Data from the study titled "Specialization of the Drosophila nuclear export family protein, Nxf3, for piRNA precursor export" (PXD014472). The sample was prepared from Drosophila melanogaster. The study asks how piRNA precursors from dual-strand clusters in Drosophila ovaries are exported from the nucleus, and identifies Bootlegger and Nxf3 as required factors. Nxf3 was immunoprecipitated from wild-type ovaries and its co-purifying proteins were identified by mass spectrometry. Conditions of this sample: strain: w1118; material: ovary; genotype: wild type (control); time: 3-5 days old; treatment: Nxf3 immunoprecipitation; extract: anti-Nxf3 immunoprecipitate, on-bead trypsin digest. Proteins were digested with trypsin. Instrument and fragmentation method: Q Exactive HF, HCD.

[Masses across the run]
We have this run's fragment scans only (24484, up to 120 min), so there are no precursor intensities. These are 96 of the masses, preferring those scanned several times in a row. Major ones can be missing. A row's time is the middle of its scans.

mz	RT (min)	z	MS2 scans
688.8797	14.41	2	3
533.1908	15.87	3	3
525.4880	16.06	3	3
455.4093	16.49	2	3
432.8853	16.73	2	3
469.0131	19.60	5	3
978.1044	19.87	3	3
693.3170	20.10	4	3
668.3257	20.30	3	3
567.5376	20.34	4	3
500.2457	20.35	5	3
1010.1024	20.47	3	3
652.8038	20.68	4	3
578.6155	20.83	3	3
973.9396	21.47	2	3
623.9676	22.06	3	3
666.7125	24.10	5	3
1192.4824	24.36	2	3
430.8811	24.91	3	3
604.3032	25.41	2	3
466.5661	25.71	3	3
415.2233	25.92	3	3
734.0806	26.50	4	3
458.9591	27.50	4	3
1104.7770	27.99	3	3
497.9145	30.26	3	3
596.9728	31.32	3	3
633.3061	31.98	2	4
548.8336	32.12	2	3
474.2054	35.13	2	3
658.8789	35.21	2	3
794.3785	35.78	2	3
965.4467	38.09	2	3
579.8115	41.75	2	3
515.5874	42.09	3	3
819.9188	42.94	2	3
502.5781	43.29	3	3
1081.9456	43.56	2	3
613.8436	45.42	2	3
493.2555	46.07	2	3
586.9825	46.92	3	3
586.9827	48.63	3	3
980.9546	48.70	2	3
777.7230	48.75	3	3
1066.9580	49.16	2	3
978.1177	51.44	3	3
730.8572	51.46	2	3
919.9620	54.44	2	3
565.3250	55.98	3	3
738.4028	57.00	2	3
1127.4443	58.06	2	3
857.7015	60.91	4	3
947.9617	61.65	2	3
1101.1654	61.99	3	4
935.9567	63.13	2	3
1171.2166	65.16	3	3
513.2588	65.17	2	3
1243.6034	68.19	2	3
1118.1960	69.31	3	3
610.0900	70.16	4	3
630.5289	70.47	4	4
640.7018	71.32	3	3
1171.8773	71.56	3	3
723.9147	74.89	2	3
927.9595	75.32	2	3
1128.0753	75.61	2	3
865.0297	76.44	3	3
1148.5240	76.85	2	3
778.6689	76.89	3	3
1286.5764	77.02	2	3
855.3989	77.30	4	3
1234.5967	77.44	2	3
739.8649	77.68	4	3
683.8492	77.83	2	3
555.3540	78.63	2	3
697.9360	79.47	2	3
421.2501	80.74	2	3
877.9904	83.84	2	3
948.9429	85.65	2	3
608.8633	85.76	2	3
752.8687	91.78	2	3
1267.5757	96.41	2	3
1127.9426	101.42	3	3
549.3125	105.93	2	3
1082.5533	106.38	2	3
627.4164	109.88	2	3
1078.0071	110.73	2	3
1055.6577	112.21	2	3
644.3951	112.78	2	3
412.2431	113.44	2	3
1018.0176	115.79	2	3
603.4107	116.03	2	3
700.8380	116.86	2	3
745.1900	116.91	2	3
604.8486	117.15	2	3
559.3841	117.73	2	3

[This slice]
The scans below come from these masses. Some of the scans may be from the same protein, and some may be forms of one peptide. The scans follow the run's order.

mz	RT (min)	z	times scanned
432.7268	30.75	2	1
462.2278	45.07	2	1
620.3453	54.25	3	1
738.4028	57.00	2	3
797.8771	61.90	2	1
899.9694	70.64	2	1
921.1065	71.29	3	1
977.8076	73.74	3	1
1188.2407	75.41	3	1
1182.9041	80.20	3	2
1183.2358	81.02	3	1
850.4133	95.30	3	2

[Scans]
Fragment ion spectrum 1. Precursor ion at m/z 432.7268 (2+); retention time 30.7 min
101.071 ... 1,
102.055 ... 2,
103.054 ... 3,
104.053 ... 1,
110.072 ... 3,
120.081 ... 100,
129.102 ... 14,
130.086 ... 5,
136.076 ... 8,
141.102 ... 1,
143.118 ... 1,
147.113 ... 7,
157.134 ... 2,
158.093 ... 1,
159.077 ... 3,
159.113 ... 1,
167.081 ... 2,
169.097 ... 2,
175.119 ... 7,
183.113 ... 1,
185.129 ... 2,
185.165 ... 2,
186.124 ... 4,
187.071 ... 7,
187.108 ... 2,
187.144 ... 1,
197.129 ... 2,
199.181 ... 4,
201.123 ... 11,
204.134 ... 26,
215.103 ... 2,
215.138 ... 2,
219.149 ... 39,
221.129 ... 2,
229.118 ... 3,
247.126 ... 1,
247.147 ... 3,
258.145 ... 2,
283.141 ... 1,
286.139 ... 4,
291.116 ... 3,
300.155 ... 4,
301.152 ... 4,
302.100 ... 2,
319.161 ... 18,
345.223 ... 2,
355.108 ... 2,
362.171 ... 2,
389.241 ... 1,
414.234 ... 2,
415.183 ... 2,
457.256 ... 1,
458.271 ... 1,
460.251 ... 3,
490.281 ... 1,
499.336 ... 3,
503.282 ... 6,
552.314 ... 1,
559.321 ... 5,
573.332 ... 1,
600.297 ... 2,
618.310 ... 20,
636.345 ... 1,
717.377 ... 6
Annotation: y1 +K (147.113), y4 +QLD (503.282), y5 +D (618.310), y6 +V (717.377), b2 +FV (247.147), b3 +D (362.171), y1-18 (129.102), y1-17 (130.086), y5-18 (600.297), a2 (219.149), int VD-28 (187.108), int LD-28 (201.123), int VD (215.103), int LD (229.118), imm(Q) (101.071), imm(F) (120.081)
Best match: FVDQLDK
Reliability: toss-up, 50%
Protein: Toll-like receptor 6 (Toll-6, Q9VUN0), if the peptide is right

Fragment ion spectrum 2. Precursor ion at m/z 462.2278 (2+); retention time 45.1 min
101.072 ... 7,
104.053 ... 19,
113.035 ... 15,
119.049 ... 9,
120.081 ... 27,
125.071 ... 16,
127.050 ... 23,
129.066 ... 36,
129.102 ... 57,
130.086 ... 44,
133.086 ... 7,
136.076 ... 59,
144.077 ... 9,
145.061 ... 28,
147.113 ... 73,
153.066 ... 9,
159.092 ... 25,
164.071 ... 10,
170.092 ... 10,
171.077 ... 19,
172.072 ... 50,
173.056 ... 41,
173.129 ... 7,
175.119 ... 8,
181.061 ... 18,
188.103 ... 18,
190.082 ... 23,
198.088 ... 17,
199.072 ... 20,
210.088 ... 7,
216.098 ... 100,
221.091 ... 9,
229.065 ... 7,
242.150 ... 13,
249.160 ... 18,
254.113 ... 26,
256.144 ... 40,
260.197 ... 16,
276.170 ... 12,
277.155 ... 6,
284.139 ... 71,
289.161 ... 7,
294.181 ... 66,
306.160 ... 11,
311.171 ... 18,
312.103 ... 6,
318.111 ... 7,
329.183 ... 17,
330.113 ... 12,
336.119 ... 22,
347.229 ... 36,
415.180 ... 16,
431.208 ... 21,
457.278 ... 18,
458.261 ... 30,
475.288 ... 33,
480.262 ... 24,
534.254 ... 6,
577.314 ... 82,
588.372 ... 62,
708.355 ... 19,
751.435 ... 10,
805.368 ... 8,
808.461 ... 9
Annotation: y1 +K (147.113), y2 +F (294.181), y3 +W (480.262), y4 +P (577.314), y4^2 (289.161), y5 +M (708.355), b2 +TN (216.098), y1-18 (129.102), y1-17 (130.086), y2-18 (276.170), y2-17 (277.155), y6-17 (805.368), b2-18 (198.088), b2-17 (199.072), b3-17 (330.113), a2 (188.103), int MPW (415.180), int PWF (431.208), imm(M) (104.053), imm(F) (120.081), imm(W) (159.092)
Best match: TNMPWFK
Reliability: near certain, 99%
Protein: Elongation factor 1-alpha 1 (eEF1alpha1, P08736)

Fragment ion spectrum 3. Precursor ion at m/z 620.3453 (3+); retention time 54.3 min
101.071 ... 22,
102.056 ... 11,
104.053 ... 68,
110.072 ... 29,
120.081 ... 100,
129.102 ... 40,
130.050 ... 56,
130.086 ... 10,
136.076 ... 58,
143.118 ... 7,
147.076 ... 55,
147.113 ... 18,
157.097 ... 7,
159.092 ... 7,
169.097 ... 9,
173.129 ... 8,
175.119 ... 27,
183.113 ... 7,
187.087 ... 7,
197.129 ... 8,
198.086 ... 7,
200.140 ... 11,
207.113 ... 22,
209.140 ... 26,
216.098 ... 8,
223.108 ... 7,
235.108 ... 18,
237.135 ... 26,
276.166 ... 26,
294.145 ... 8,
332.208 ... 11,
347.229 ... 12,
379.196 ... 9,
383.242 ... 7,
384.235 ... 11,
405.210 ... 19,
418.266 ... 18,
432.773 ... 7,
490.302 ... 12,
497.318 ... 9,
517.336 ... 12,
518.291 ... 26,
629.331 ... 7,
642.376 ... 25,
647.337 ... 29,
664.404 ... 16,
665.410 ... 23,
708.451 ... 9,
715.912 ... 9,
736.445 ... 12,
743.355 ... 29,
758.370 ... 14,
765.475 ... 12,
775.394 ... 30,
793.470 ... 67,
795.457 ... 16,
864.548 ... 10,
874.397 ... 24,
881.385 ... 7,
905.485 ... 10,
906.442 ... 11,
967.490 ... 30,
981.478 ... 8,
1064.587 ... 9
Annotation: y1 +K (147.113), y3 +TV (347.229), y4 +A (418.266), y5 +V (517.336), y6 +F (664.404), y9 +GDM (967.490), b3 +LNR (384.235), b4 +L (497.318), b6 +PA (665.410), b7 +A (736.445), b8 +G (793.470), b11 +VGD (1064.587), y1-18 (129.102), y1-17 (130.086), a2 (200.140), a7 (708.451), a8 (765.475), imm(M) (104.053), imm(F) (120.081)
Best match: LNRLPAAGVGDMFVATVK
Reliability: near certain, 99%
Protein: Large ribosomal subunit protein uL14 (RpL23, P48159)

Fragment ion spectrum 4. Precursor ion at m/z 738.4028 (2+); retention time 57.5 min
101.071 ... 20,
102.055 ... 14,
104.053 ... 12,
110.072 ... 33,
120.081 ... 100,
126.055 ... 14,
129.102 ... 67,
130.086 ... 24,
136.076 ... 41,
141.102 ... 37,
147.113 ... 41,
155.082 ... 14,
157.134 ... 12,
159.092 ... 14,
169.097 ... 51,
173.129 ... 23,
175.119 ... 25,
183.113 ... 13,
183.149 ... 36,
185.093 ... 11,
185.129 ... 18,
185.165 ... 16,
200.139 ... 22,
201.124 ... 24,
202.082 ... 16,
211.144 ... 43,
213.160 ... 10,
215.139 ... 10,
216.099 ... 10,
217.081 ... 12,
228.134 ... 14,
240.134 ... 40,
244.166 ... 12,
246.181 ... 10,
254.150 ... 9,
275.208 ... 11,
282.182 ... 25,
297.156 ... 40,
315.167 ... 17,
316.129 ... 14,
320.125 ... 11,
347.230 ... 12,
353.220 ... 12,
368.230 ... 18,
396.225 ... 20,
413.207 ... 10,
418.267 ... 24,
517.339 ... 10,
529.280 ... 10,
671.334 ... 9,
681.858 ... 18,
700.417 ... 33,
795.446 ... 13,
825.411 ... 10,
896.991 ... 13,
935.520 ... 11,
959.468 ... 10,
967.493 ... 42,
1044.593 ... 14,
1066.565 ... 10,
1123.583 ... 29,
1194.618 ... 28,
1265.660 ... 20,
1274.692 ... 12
Against scan 3, this peptide measures about 383.22 Da lighter. Recurring here: scan 3's y1, y3, y4, y5 and y9. Moved by the same mass: scan 3's b6 to 282.182 (b3 here), b7 to 353.220 (b4 here).
Annotation: y1 +K (147.113), y2 +V (246.181), y3 +T (347.230), y4 +A (418.267), y5 +V (517.339), y7 +MF (795.446), y9 +GD (967.493), y10 +V (1066.565), y11 +G (1123.583), y12 +A (1194.618), y13 +A (1265.660), y14^2 +P (681.858), b2 +LP (211.144), b3 +A (282.182), b4 +A (353.220), b10 (959.468), y1-18 (129.102), y1-17 (130.086), a2 (183.149), int AGV (228.134), int PAA (240.134), int PAAG (297.156), int PAAGV (396.225), imm(M) (104.053), imm(F) (120.081)
Best match: LPAAGVGDMFVATVK
Reliability: near certain, 99%
Protein: Large ribosomal subunit protein uL14 (RpL23, P48159)

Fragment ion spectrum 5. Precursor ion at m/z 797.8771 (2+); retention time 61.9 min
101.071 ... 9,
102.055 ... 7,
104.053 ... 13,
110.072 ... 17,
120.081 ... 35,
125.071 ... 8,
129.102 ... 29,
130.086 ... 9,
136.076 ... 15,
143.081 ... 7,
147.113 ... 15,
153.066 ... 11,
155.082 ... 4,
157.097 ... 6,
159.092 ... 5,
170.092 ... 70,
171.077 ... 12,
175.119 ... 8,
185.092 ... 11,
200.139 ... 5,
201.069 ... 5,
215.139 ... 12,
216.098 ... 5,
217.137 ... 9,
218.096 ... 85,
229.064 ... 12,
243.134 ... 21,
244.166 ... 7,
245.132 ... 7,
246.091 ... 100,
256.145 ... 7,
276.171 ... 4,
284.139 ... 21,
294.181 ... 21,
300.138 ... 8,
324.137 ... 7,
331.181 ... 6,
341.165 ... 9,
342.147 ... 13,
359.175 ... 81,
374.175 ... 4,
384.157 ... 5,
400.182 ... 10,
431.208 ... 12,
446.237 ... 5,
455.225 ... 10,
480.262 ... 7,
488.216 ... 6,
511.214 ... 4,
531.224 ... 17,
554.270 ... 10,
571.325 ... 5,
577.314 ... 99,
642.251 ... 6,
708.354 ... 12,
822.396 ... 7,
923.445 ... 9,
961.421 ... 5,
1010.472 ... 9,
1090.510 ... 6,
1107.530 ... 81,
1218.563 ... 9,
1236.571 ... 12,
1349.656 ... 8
Compared with scan 2, the neutral mass is about 671.30 Da heavier. Shared peaks include scan 2's y1, y2, y3, y4 and y5.
Annotation: y1 +K (147.113), y2 +F (294.181), y3 +W (480.262), y4 +P (577.314), y5 +M (708.354), y6 +N (822.396), y7 +T (923.445), y8 +S (1010.472), y9 +P (1107.530), y9^2 (554.270), y10 +E (1236.571), y11 +L (1349.656), b2 +NM (246.091), b3 +L (359.175), b4 +E (488.216), y1-18 (129.102), y1-17 (130.086), y2-18 (276.171), y9-17 (1090.510), y10-18 (1218.563), b2-17 (229.064), b3-18 (341.165), b3-17 (342.147), a2 (218.096), a3 (331.181), int PS-28 (157.097), int PS (185.092), int LE-28 (215.139), int TN (216.098), int ML-28 (217.137), int LE (243.134), int ML (245.132), int PW-28 (256.145), int PW (284.139), int MLE (374.175), int PSTN (400.182), int PWF (431.208), int PSTNM (531.224), imm(E) (102.055), imm(M) (104.053), imm(F) (120.081), imm(W) (159.092)
Best match: NMLEPSTNMPWFK
Reliability: near certain, 99%
Protein: Elongation factor 1-alpha 1 (eEF1alpha1, P08736)

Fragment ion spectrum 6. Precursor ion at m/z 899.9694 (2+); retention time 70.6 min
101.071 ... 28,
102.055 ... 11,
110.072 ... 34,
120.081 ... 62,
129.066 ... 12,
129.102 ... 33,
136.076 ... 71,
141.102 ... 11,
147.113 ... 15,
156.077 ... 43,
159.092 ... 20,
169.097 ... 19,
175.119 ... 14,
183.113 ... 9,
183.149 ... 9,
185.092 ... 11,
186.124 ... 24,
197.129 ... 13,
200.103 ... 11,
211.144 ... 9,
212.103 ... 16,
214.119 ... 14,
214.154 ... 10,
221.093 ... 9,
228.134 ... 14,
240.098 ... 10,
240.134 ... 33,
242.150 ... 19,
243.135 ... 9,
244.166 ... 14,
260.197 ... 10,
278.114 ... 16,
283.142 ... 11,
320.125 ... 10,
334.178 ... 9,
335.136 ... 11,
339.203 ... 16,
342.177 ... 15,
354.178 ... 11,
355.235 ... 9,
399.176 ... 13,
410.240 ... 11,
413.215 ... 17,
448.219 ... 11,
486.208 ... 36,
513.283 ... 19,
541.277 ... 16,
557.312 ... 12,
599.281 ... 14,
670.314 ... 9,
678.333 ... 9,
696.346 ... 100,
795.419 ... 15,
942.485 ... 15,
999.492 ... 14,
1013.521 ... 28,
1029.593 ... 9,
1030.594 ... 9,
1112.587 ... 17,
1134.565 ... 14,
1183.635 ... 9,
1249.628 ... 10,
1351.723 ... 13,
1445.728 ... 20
Annotation: y1 +H (156.077), y3 +GW (399.176), y4 +S (486.208), y6 +PI (696.346), y7 +V (795.419), y8 +F (942.485), y9 +A (1013.521), y10 +V (1112.587), y11 +A (1183.635), y13 +PA (1351.723), b3 +IGY (334.178), b4 +N (448.219), y6-18 (678.333), b6-17 (599.281), b7-17 (670.314), int PA-28 (141.102), int PA (169.097), int PI-28 (183.149), int VP (197.129), int PI (211.144), int NP (212.103), int GY (221.093), int PAA (240.134), int AAV (242.150), int YN (278.114), int NPA (283.142), int GYN (335.136), int PAAV (339.203), int NPAA (354.178), int PAAVA (410.240), int PISGW (541.277), int PAAVAF (557.312), imm(H) (110.072), imm(F) (120.081), imm(Y) (136.076), imm(W) (159.092)
Best match: IGYNPAAVAFVPISGWH
Reliability: near certain, 99%
Protein: Elongation factor 1-alpha 1 (eEF1alpha1, P08736)

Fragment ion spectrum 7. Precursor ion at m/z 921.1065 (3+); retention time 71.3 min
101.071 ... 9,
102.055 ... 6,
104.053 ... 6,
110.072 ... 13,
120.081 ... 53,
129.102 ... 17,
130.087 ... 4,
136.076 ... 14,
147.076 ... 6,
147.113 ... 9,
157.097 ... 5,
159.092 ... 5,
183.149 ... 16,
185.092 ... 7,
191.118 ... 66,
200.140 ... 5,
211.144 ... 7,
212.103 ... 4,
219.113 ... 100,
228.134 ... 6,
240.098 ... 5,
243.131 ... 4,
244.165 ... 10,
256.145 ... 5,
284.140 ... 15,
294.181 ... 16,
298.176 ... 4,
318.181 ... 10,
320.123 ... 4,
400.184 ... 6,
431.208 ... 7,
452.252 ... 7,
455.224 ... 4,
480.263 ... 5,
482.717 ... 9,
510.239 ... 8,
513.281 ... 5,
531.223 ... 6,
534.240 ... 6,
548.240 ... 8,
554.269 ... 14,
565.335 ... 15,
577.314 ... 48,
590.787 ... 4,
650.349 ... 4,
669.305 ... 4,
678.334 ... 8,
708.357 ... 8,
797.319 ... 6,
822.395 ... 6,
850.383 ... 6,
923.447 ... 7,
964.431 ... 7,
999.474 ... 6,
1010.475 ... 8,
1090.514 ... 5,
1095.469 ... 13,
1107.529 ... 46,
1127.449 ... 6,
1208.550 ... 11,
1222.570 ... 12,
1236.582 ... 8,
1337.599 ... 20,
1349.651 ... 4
Compared with scan 5, this peptide measures about 1166.56 Da heavier. Recurring here: scan 5's y5, y6, y7, y8, y9, y9^2, y10 and y11.
Annotation: y1 +K (147.113), y2 +F (294.181), y3 +W (480.263), y4 +P (577.314), y5 +M (708.357), y6 +N (822.395), y7 +T (923.447), y8 +S (1010.475), y9 +P (1107.529), y9^2 (554.269), y10 +E (1236.582), y11 +L (1349.651), y21^2 (1222.570), b2 +AF (219.113), b3 +V (318.181), y1-18 (129.102), y1-17 (130.087), y9-17 (1090.514), a2 (191.118), int PS-28 (157.097), int PI-28 (183.149), int PS (185.092), int PI (211.144), int PW-28 (256.145), int PW (284.140), int PIS (298.176), int PSTN (400.184), int PWF (431.208), int PSTNM (531.223), int PISGWH (678.334), imm(E) (102.055), imm(M) (104.053), imm(H) (110.072), imm(F) (120.081), imm(W) (159.092)
Best match: AFVPISGWHGDNMLEPSTNMPWFK
Reliability: near certain, 99%
Protein: Elongation factor 1-alpha 1 (eEF1alpha1, P08736)

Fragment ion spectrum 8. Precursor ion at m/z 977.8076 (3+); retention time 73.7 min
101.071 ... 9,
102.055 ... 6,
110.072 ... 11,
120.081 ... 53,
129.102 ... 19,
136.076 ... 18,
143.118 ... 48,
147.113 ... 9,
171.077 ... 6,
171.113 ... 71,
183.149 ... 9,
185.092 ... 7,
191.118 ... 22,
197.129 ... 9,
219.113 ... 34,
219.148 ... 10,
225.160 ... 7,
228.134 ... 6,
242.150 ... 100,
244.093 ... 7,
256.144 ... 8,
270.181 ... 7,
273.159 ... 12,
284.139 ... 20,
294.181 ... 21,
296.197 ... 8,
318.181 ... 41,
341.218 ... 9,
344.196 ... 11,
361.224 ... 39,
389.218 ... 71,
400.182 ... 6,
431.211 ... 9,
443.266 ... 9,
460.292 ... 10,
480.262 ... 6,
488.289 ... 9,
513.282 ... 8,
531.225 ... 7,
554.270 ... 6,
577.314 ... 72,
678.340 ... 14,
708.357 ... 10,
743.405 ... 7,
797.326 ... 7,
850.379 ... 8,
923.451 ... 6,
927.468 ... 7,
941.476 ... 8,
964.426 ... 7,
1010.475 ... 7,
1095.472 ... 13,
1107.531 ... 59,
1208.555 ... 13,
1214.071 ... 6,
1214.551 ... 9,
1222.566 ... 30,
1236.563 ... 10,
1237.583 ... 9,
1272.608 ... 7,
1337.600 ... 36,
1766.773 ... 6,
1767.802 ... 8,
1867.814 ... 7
Against scan 7, the neutral mass is about 170.10 Da heavier. Shared peaks include that scan's y4, y5, y7, y8, y9, y9^2, y10 and y21^2. Shifted by that mass: scan 7's b2 to 389.218 (b4 here), b3 to 488.289 (b5 here).
Annotation: y1 +K (147.113), y2 +F (294.181), y3 +W (480.262), y4 +P (577.314), y5 +M (708.357), y7 +TN (923.451), y8 +S (1010.475), y9 +P (1107.531), y9^2 (554.270), y10 +E (1236.563), y15 (1766.773), y21^2 (1222.566), b2 +AV (171.113), b3 +A (242.150), b4 +F (389.218), b5 +V (488.289), y1-18 (129.102), a2 (143.118), a4 (361.224), a5 (460.292), int PS (185.092), int AF-28 (191.118), int VP (197.129), int AF (219.113), int PW-28 (256.144), int PW (284.139), int VAF (318.181), int FVP (344.196), int PSTN (400.182), int PWF (431.211), int PSTNM (531.225), int PISGWH (678.340), imm(E) (102.055), imm(H) (110.072), imm(F) (120.081)
Best match: AVAFVPISGWHGDNMLEPSTNMPWFK
Reliability: near certain, 99%
Protein: Elongation factor 1-alpha 1 (eEF1alpha1, P08736)

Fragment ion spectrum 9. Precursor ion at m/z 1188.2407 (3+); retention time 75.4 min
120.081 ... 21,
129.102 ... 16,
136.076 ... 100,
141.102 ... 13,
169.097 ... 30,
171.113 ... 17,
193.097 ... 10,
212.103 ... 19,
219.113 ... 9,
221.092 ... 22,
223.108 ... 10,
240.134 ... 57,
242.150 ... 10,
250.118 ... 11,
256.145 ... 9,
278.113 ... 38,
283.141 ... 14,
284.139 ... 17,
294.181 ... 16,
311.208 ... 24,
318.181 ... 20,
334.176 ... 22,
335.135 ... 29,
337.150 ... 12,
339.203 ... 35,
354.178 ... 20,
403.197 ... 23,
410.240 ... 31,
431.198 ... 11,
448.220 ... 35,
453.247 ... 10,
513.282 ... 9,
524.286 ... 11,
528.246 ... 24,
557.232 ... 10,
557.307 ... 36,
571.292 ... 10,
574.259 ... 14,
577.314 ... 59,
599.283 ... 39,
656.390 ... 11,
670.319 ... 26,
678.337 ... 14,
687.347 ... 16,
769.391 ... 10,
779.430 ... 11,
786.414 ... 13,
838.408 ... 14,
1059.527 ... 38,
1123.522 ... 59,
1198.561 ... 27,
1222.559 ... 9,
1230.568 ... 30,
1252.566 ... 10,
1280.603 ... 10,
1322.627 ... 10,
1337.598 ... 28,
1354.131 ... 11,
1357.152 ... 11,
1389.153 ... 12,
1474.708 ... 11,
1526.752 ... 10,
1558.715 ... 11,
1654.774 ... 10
Annotation: y2 +FK (294.181), y4 +PW (577.314), y9 (1123.522), y10 +E (1252.566), y21^2 (1230.568), y24^2 +AFV (1389.153), b2 +IG (171.113), b3 +Y (334.176), b4 +N (448.220), b7 +PAA (687.347), b8 +V (786.414), y1-18 (129.102), y9-64 (1059.527), y21-64^2 (1198.561), y24-64^2 (1357.152), b5-17 (528.246), b6-17 (599.283), b7-17 (670.319), b8-17 (769.391), int PA-28 (141.102), int PA (169.097), int GY-28 (193.097), int NP (212.103), int AF (219.113), int GY (221.092), int PAA (240.134), int AAV (242.150), int YN-28 (250.118), int PW-28 (256.145), int YN (278.113), int NPA (283.141), int PW (284.139), int VAF (318.181), int GYN (335.135), int PAAV (339.203), int NPAA (354.178), int PAAVA (410.240), int PAAVAF (557.307), int PISGWH (678.337), imm(F) (120.081), imm(Y) (136.076)
Best match: IGYNPAAVAFVPISGWHGDNMLEPSTNM(+15.99)PWFK
Reliability: very likely, 90%
Protein: Elongation factor 1-alpha 1 (eEF1alpha1, P08736)

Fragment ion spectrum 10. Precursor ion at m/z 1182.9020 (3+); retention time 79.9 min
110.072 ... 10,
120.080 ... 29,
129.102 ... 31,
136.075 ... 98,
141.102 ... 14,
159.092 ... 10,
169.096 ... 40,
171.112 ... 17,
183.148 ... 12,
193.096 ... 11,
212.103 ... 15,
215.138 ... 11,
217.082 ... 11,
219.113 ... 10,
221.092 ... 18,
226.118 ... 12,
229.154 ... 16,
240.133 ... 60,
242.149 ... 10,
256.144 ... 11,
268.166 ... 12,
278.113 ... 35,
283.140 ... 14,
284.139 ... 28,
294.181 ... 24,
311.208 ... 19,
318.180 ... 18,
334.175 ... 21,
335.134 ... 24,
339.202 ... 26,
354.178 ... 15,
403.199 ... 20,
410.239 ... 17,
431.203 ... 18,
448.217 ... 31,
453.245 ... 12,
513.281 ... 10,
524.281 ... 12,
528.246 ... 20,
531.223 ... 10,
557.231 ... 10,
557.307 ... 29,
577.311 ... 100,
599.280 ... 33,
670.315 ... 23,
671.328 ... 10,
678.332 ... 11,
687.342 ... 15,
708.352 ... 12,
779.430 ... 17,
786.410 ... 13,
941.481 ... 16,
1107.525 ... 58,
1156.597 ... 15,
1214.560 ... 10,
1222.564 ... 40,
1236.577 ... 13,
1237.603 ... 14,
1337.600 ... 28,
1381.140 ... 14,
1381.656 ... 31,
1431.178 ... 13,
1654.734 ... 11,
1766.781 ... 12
Compared with scan 9, the neutral mass is about 16.02 Da lighter. The peaks in common include that scan's b2, b3, b4, b7, b8, y2 and y4. Moved by the same mass, divided by the ion's charge: that scan's y9 to 1107.525, y10 to 1236.577, y21^2 to 1222.564, y24^2 to 1381.140.
Annotation: y2 +FK (294.181), y4 +PW (577.311), y5 +M (708.352), y9 (1107.525), y10 +E (1236.577), y15 (1766.781), y21^2 (1222.564), y24^2 +AFV (1381.140), b2 +IG (171.112), b3 +Y (334.175), b4 +N (448.217), b7 +PAA (687.342), b8 +V (786.410), y1-18 (129.102), b5-17 (528.246), b6-17 (599.280), b7-17 (670.315), int PA-28 (141.102), int PA (169.096), int GY-28 (193.096), int NP (212.103), int AF (219.113), int GY (221.092), int PAA (240.133), int AAV (242.149), int PW-28 (256.144), int YN (278.113), int NPA (283.140), int PW (284.139), int VAF (318.180), int GYN (335.134), int PAAV (339.202), int NPAA (354.178), int PAAVA (410.239), int PWF (431.203), int PSTNM (531.223), int PAAVAF (557.307), int PISGWH (678.332), imm(H) (110.072), imm(F) (120.080), imm(Y) (136.075), imm(W) (159.092)
Best match: IGYNPAAVAFVPISGWHGDNMLEPSTNMPWFK
Reliability: very likely, 90%
Protein: Elongation factor 1-alpha 1 (eEF1alpha1, P08736)

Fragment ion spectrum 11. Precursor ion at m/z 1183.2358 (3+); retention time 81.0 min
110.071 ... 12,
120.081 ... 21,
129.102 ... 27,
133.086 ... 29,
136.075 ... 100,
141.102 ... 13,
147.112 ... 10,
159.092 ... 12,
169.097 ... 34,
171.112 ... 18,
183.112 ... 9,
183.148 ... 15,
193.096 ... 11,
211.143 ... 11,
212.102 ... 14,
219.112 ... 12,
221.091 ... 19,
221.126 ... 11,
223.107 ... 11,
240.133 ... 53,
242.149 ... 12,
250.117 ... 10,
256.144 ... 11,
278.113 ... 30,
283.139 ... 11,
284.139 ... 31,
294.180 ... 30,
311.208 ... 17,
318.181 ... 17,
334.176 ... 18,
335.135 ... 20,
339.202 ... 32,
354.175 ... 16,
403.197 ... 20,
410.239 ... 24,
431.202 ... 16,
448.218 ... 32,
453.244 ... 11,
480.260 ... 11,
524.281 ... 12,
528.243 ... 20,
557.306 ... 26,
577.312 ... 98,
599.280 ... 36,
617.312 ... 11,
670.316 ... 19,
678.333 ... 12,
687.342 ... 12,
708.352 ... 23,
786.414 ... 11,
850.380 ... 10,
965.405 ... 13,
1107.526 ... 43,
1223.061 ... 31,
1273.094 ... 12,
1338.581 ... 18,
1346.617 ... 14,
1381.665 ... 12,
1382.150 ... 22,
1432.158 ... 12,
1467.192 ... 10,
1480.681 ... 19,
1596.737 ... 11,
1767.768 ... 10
Relative to scan 10, the neutral mass is about 1.00 Da heavier. The peaks in common include that scan's b3, b4, b7, b8, y2, y4, y5 and y9. Shifted by that mass, divided by the ion's charge: that scan's y15 to 1767.768, y21^2 to 1223.061.
Annotation: y1 +K (147.112), y2 +F (294.180), y3 +W (480.260), y4 +P (577.312), y5 +M (708.352), y9 (1107.526), y12 +MLE (1480.681), y15 +GDN(+0.98) (1767.768), y21^2 (1223.061), b2 +IG (171.112), b3 +Y (334.176), b4 +N (448.218), b7 +PAA (687.342), b8 +V (786.414), y1-18 (129.102), b5-17 (528.243), b6-17 (599.280), b7-17 (670.316), int PA-28 (141.102), int PA (169.097), int PI-28 (183.148), int GY-28 (193.096), int PI (211.143), int NP (212.102), int AF (219.112), int GY (221.091), int PAA (240.133), int AAV (242.149), int YN-28 (250.117), int PW-28 (256.144), int YN (278.113), int NPA (283.139), int PW (284.139), int VAF (318.181), int GYN (335.135), int PAAV (339.202), int NPAA (354.175), int PAAVA (410.239), int PAAVAF (557.306), int PISGWH (678.333), imm(H) (110.071), imm(F) (120.081), imm(Y) (136.075), imm(W) (159.092)
Best match: IGYNPAAVAFVPISGWHGDN(+0.98)MLEPSTNMPWFK
Reliability: very likely, 85%
Protein: Elongation factor 1-alpha 1 (eEF1alpha1, P08736)

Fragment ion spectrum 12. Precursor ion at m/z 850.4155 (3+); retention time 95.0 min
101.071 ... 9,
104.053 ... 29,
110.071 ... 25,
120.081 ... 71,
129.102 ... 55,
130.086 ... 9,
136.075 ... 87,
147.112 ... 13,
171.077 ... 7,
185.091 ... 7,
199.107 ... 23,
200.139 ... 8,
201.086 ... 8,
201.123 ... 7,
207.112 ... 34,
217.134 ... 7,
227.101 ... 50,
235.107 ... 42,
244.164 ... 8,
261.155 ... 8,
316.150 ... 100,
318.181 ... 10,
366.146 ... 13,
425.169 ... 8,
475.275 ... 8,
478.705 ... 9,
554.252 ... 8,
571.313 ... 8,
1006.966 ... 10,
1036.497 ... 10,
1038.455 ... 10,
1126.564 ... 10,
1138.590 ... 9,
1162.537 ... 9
Annotation: -
Best match: unidentified

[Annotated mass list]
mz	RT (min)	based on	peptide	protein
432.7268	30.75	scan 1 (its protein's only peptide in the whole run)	FVDQLDK (uncertain)	Toll-6, if the peptide is right (rests on one peptide)
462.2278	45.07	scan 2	TNMPWFK	eEF1alpha1
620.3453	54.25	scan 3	LNRLPAAGVGDMFVATVK	RpL23
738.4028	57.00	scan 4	LPAAGVGDMFVATVK	RpL23
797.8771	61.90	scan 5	NMLEPSTNMPWFK	eEF1alpha1
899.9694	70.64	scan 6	IGYNPAAVAFVPISGWH	eEF1alpha1
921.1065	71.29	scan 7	AFVPISGWHGDNMLEPSTNMPWFK	eEF1alpha1
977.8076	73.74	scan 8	AVAFVPISGWHGDNMLEPSTNMPWFK	eEF1alpha1
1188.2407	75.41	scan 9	IGYNPAAVAFVPISGWHGDNMLEPSTNM(+15.99)PWFK	eEF1alpha1
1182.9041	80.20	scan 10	IGYNPAAVAFVPISGWHGDNMLEPSTNMPWFK	eEF1alpha1
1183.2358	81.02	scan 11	IGYNPAAVAFVPISGWHGDN(+0.98)MLEPSTNMPWFK	eEF1alpha1
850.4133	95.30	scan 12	unknown	-

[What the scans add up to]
- Scans 2, 5, 6, 7, 8, 9, 10 and 11: 6 peptides of Elongation factor 1-alpha 1 (eEF1alpha1, P08736). These scans cover residues 181-212 of its 463 residues.
- Scans 3 and 4: 2 peptides of Large ribosomal subunit protein uL14 (RpL23, P48159). These scans cover residues 49-66 of its 140 residues.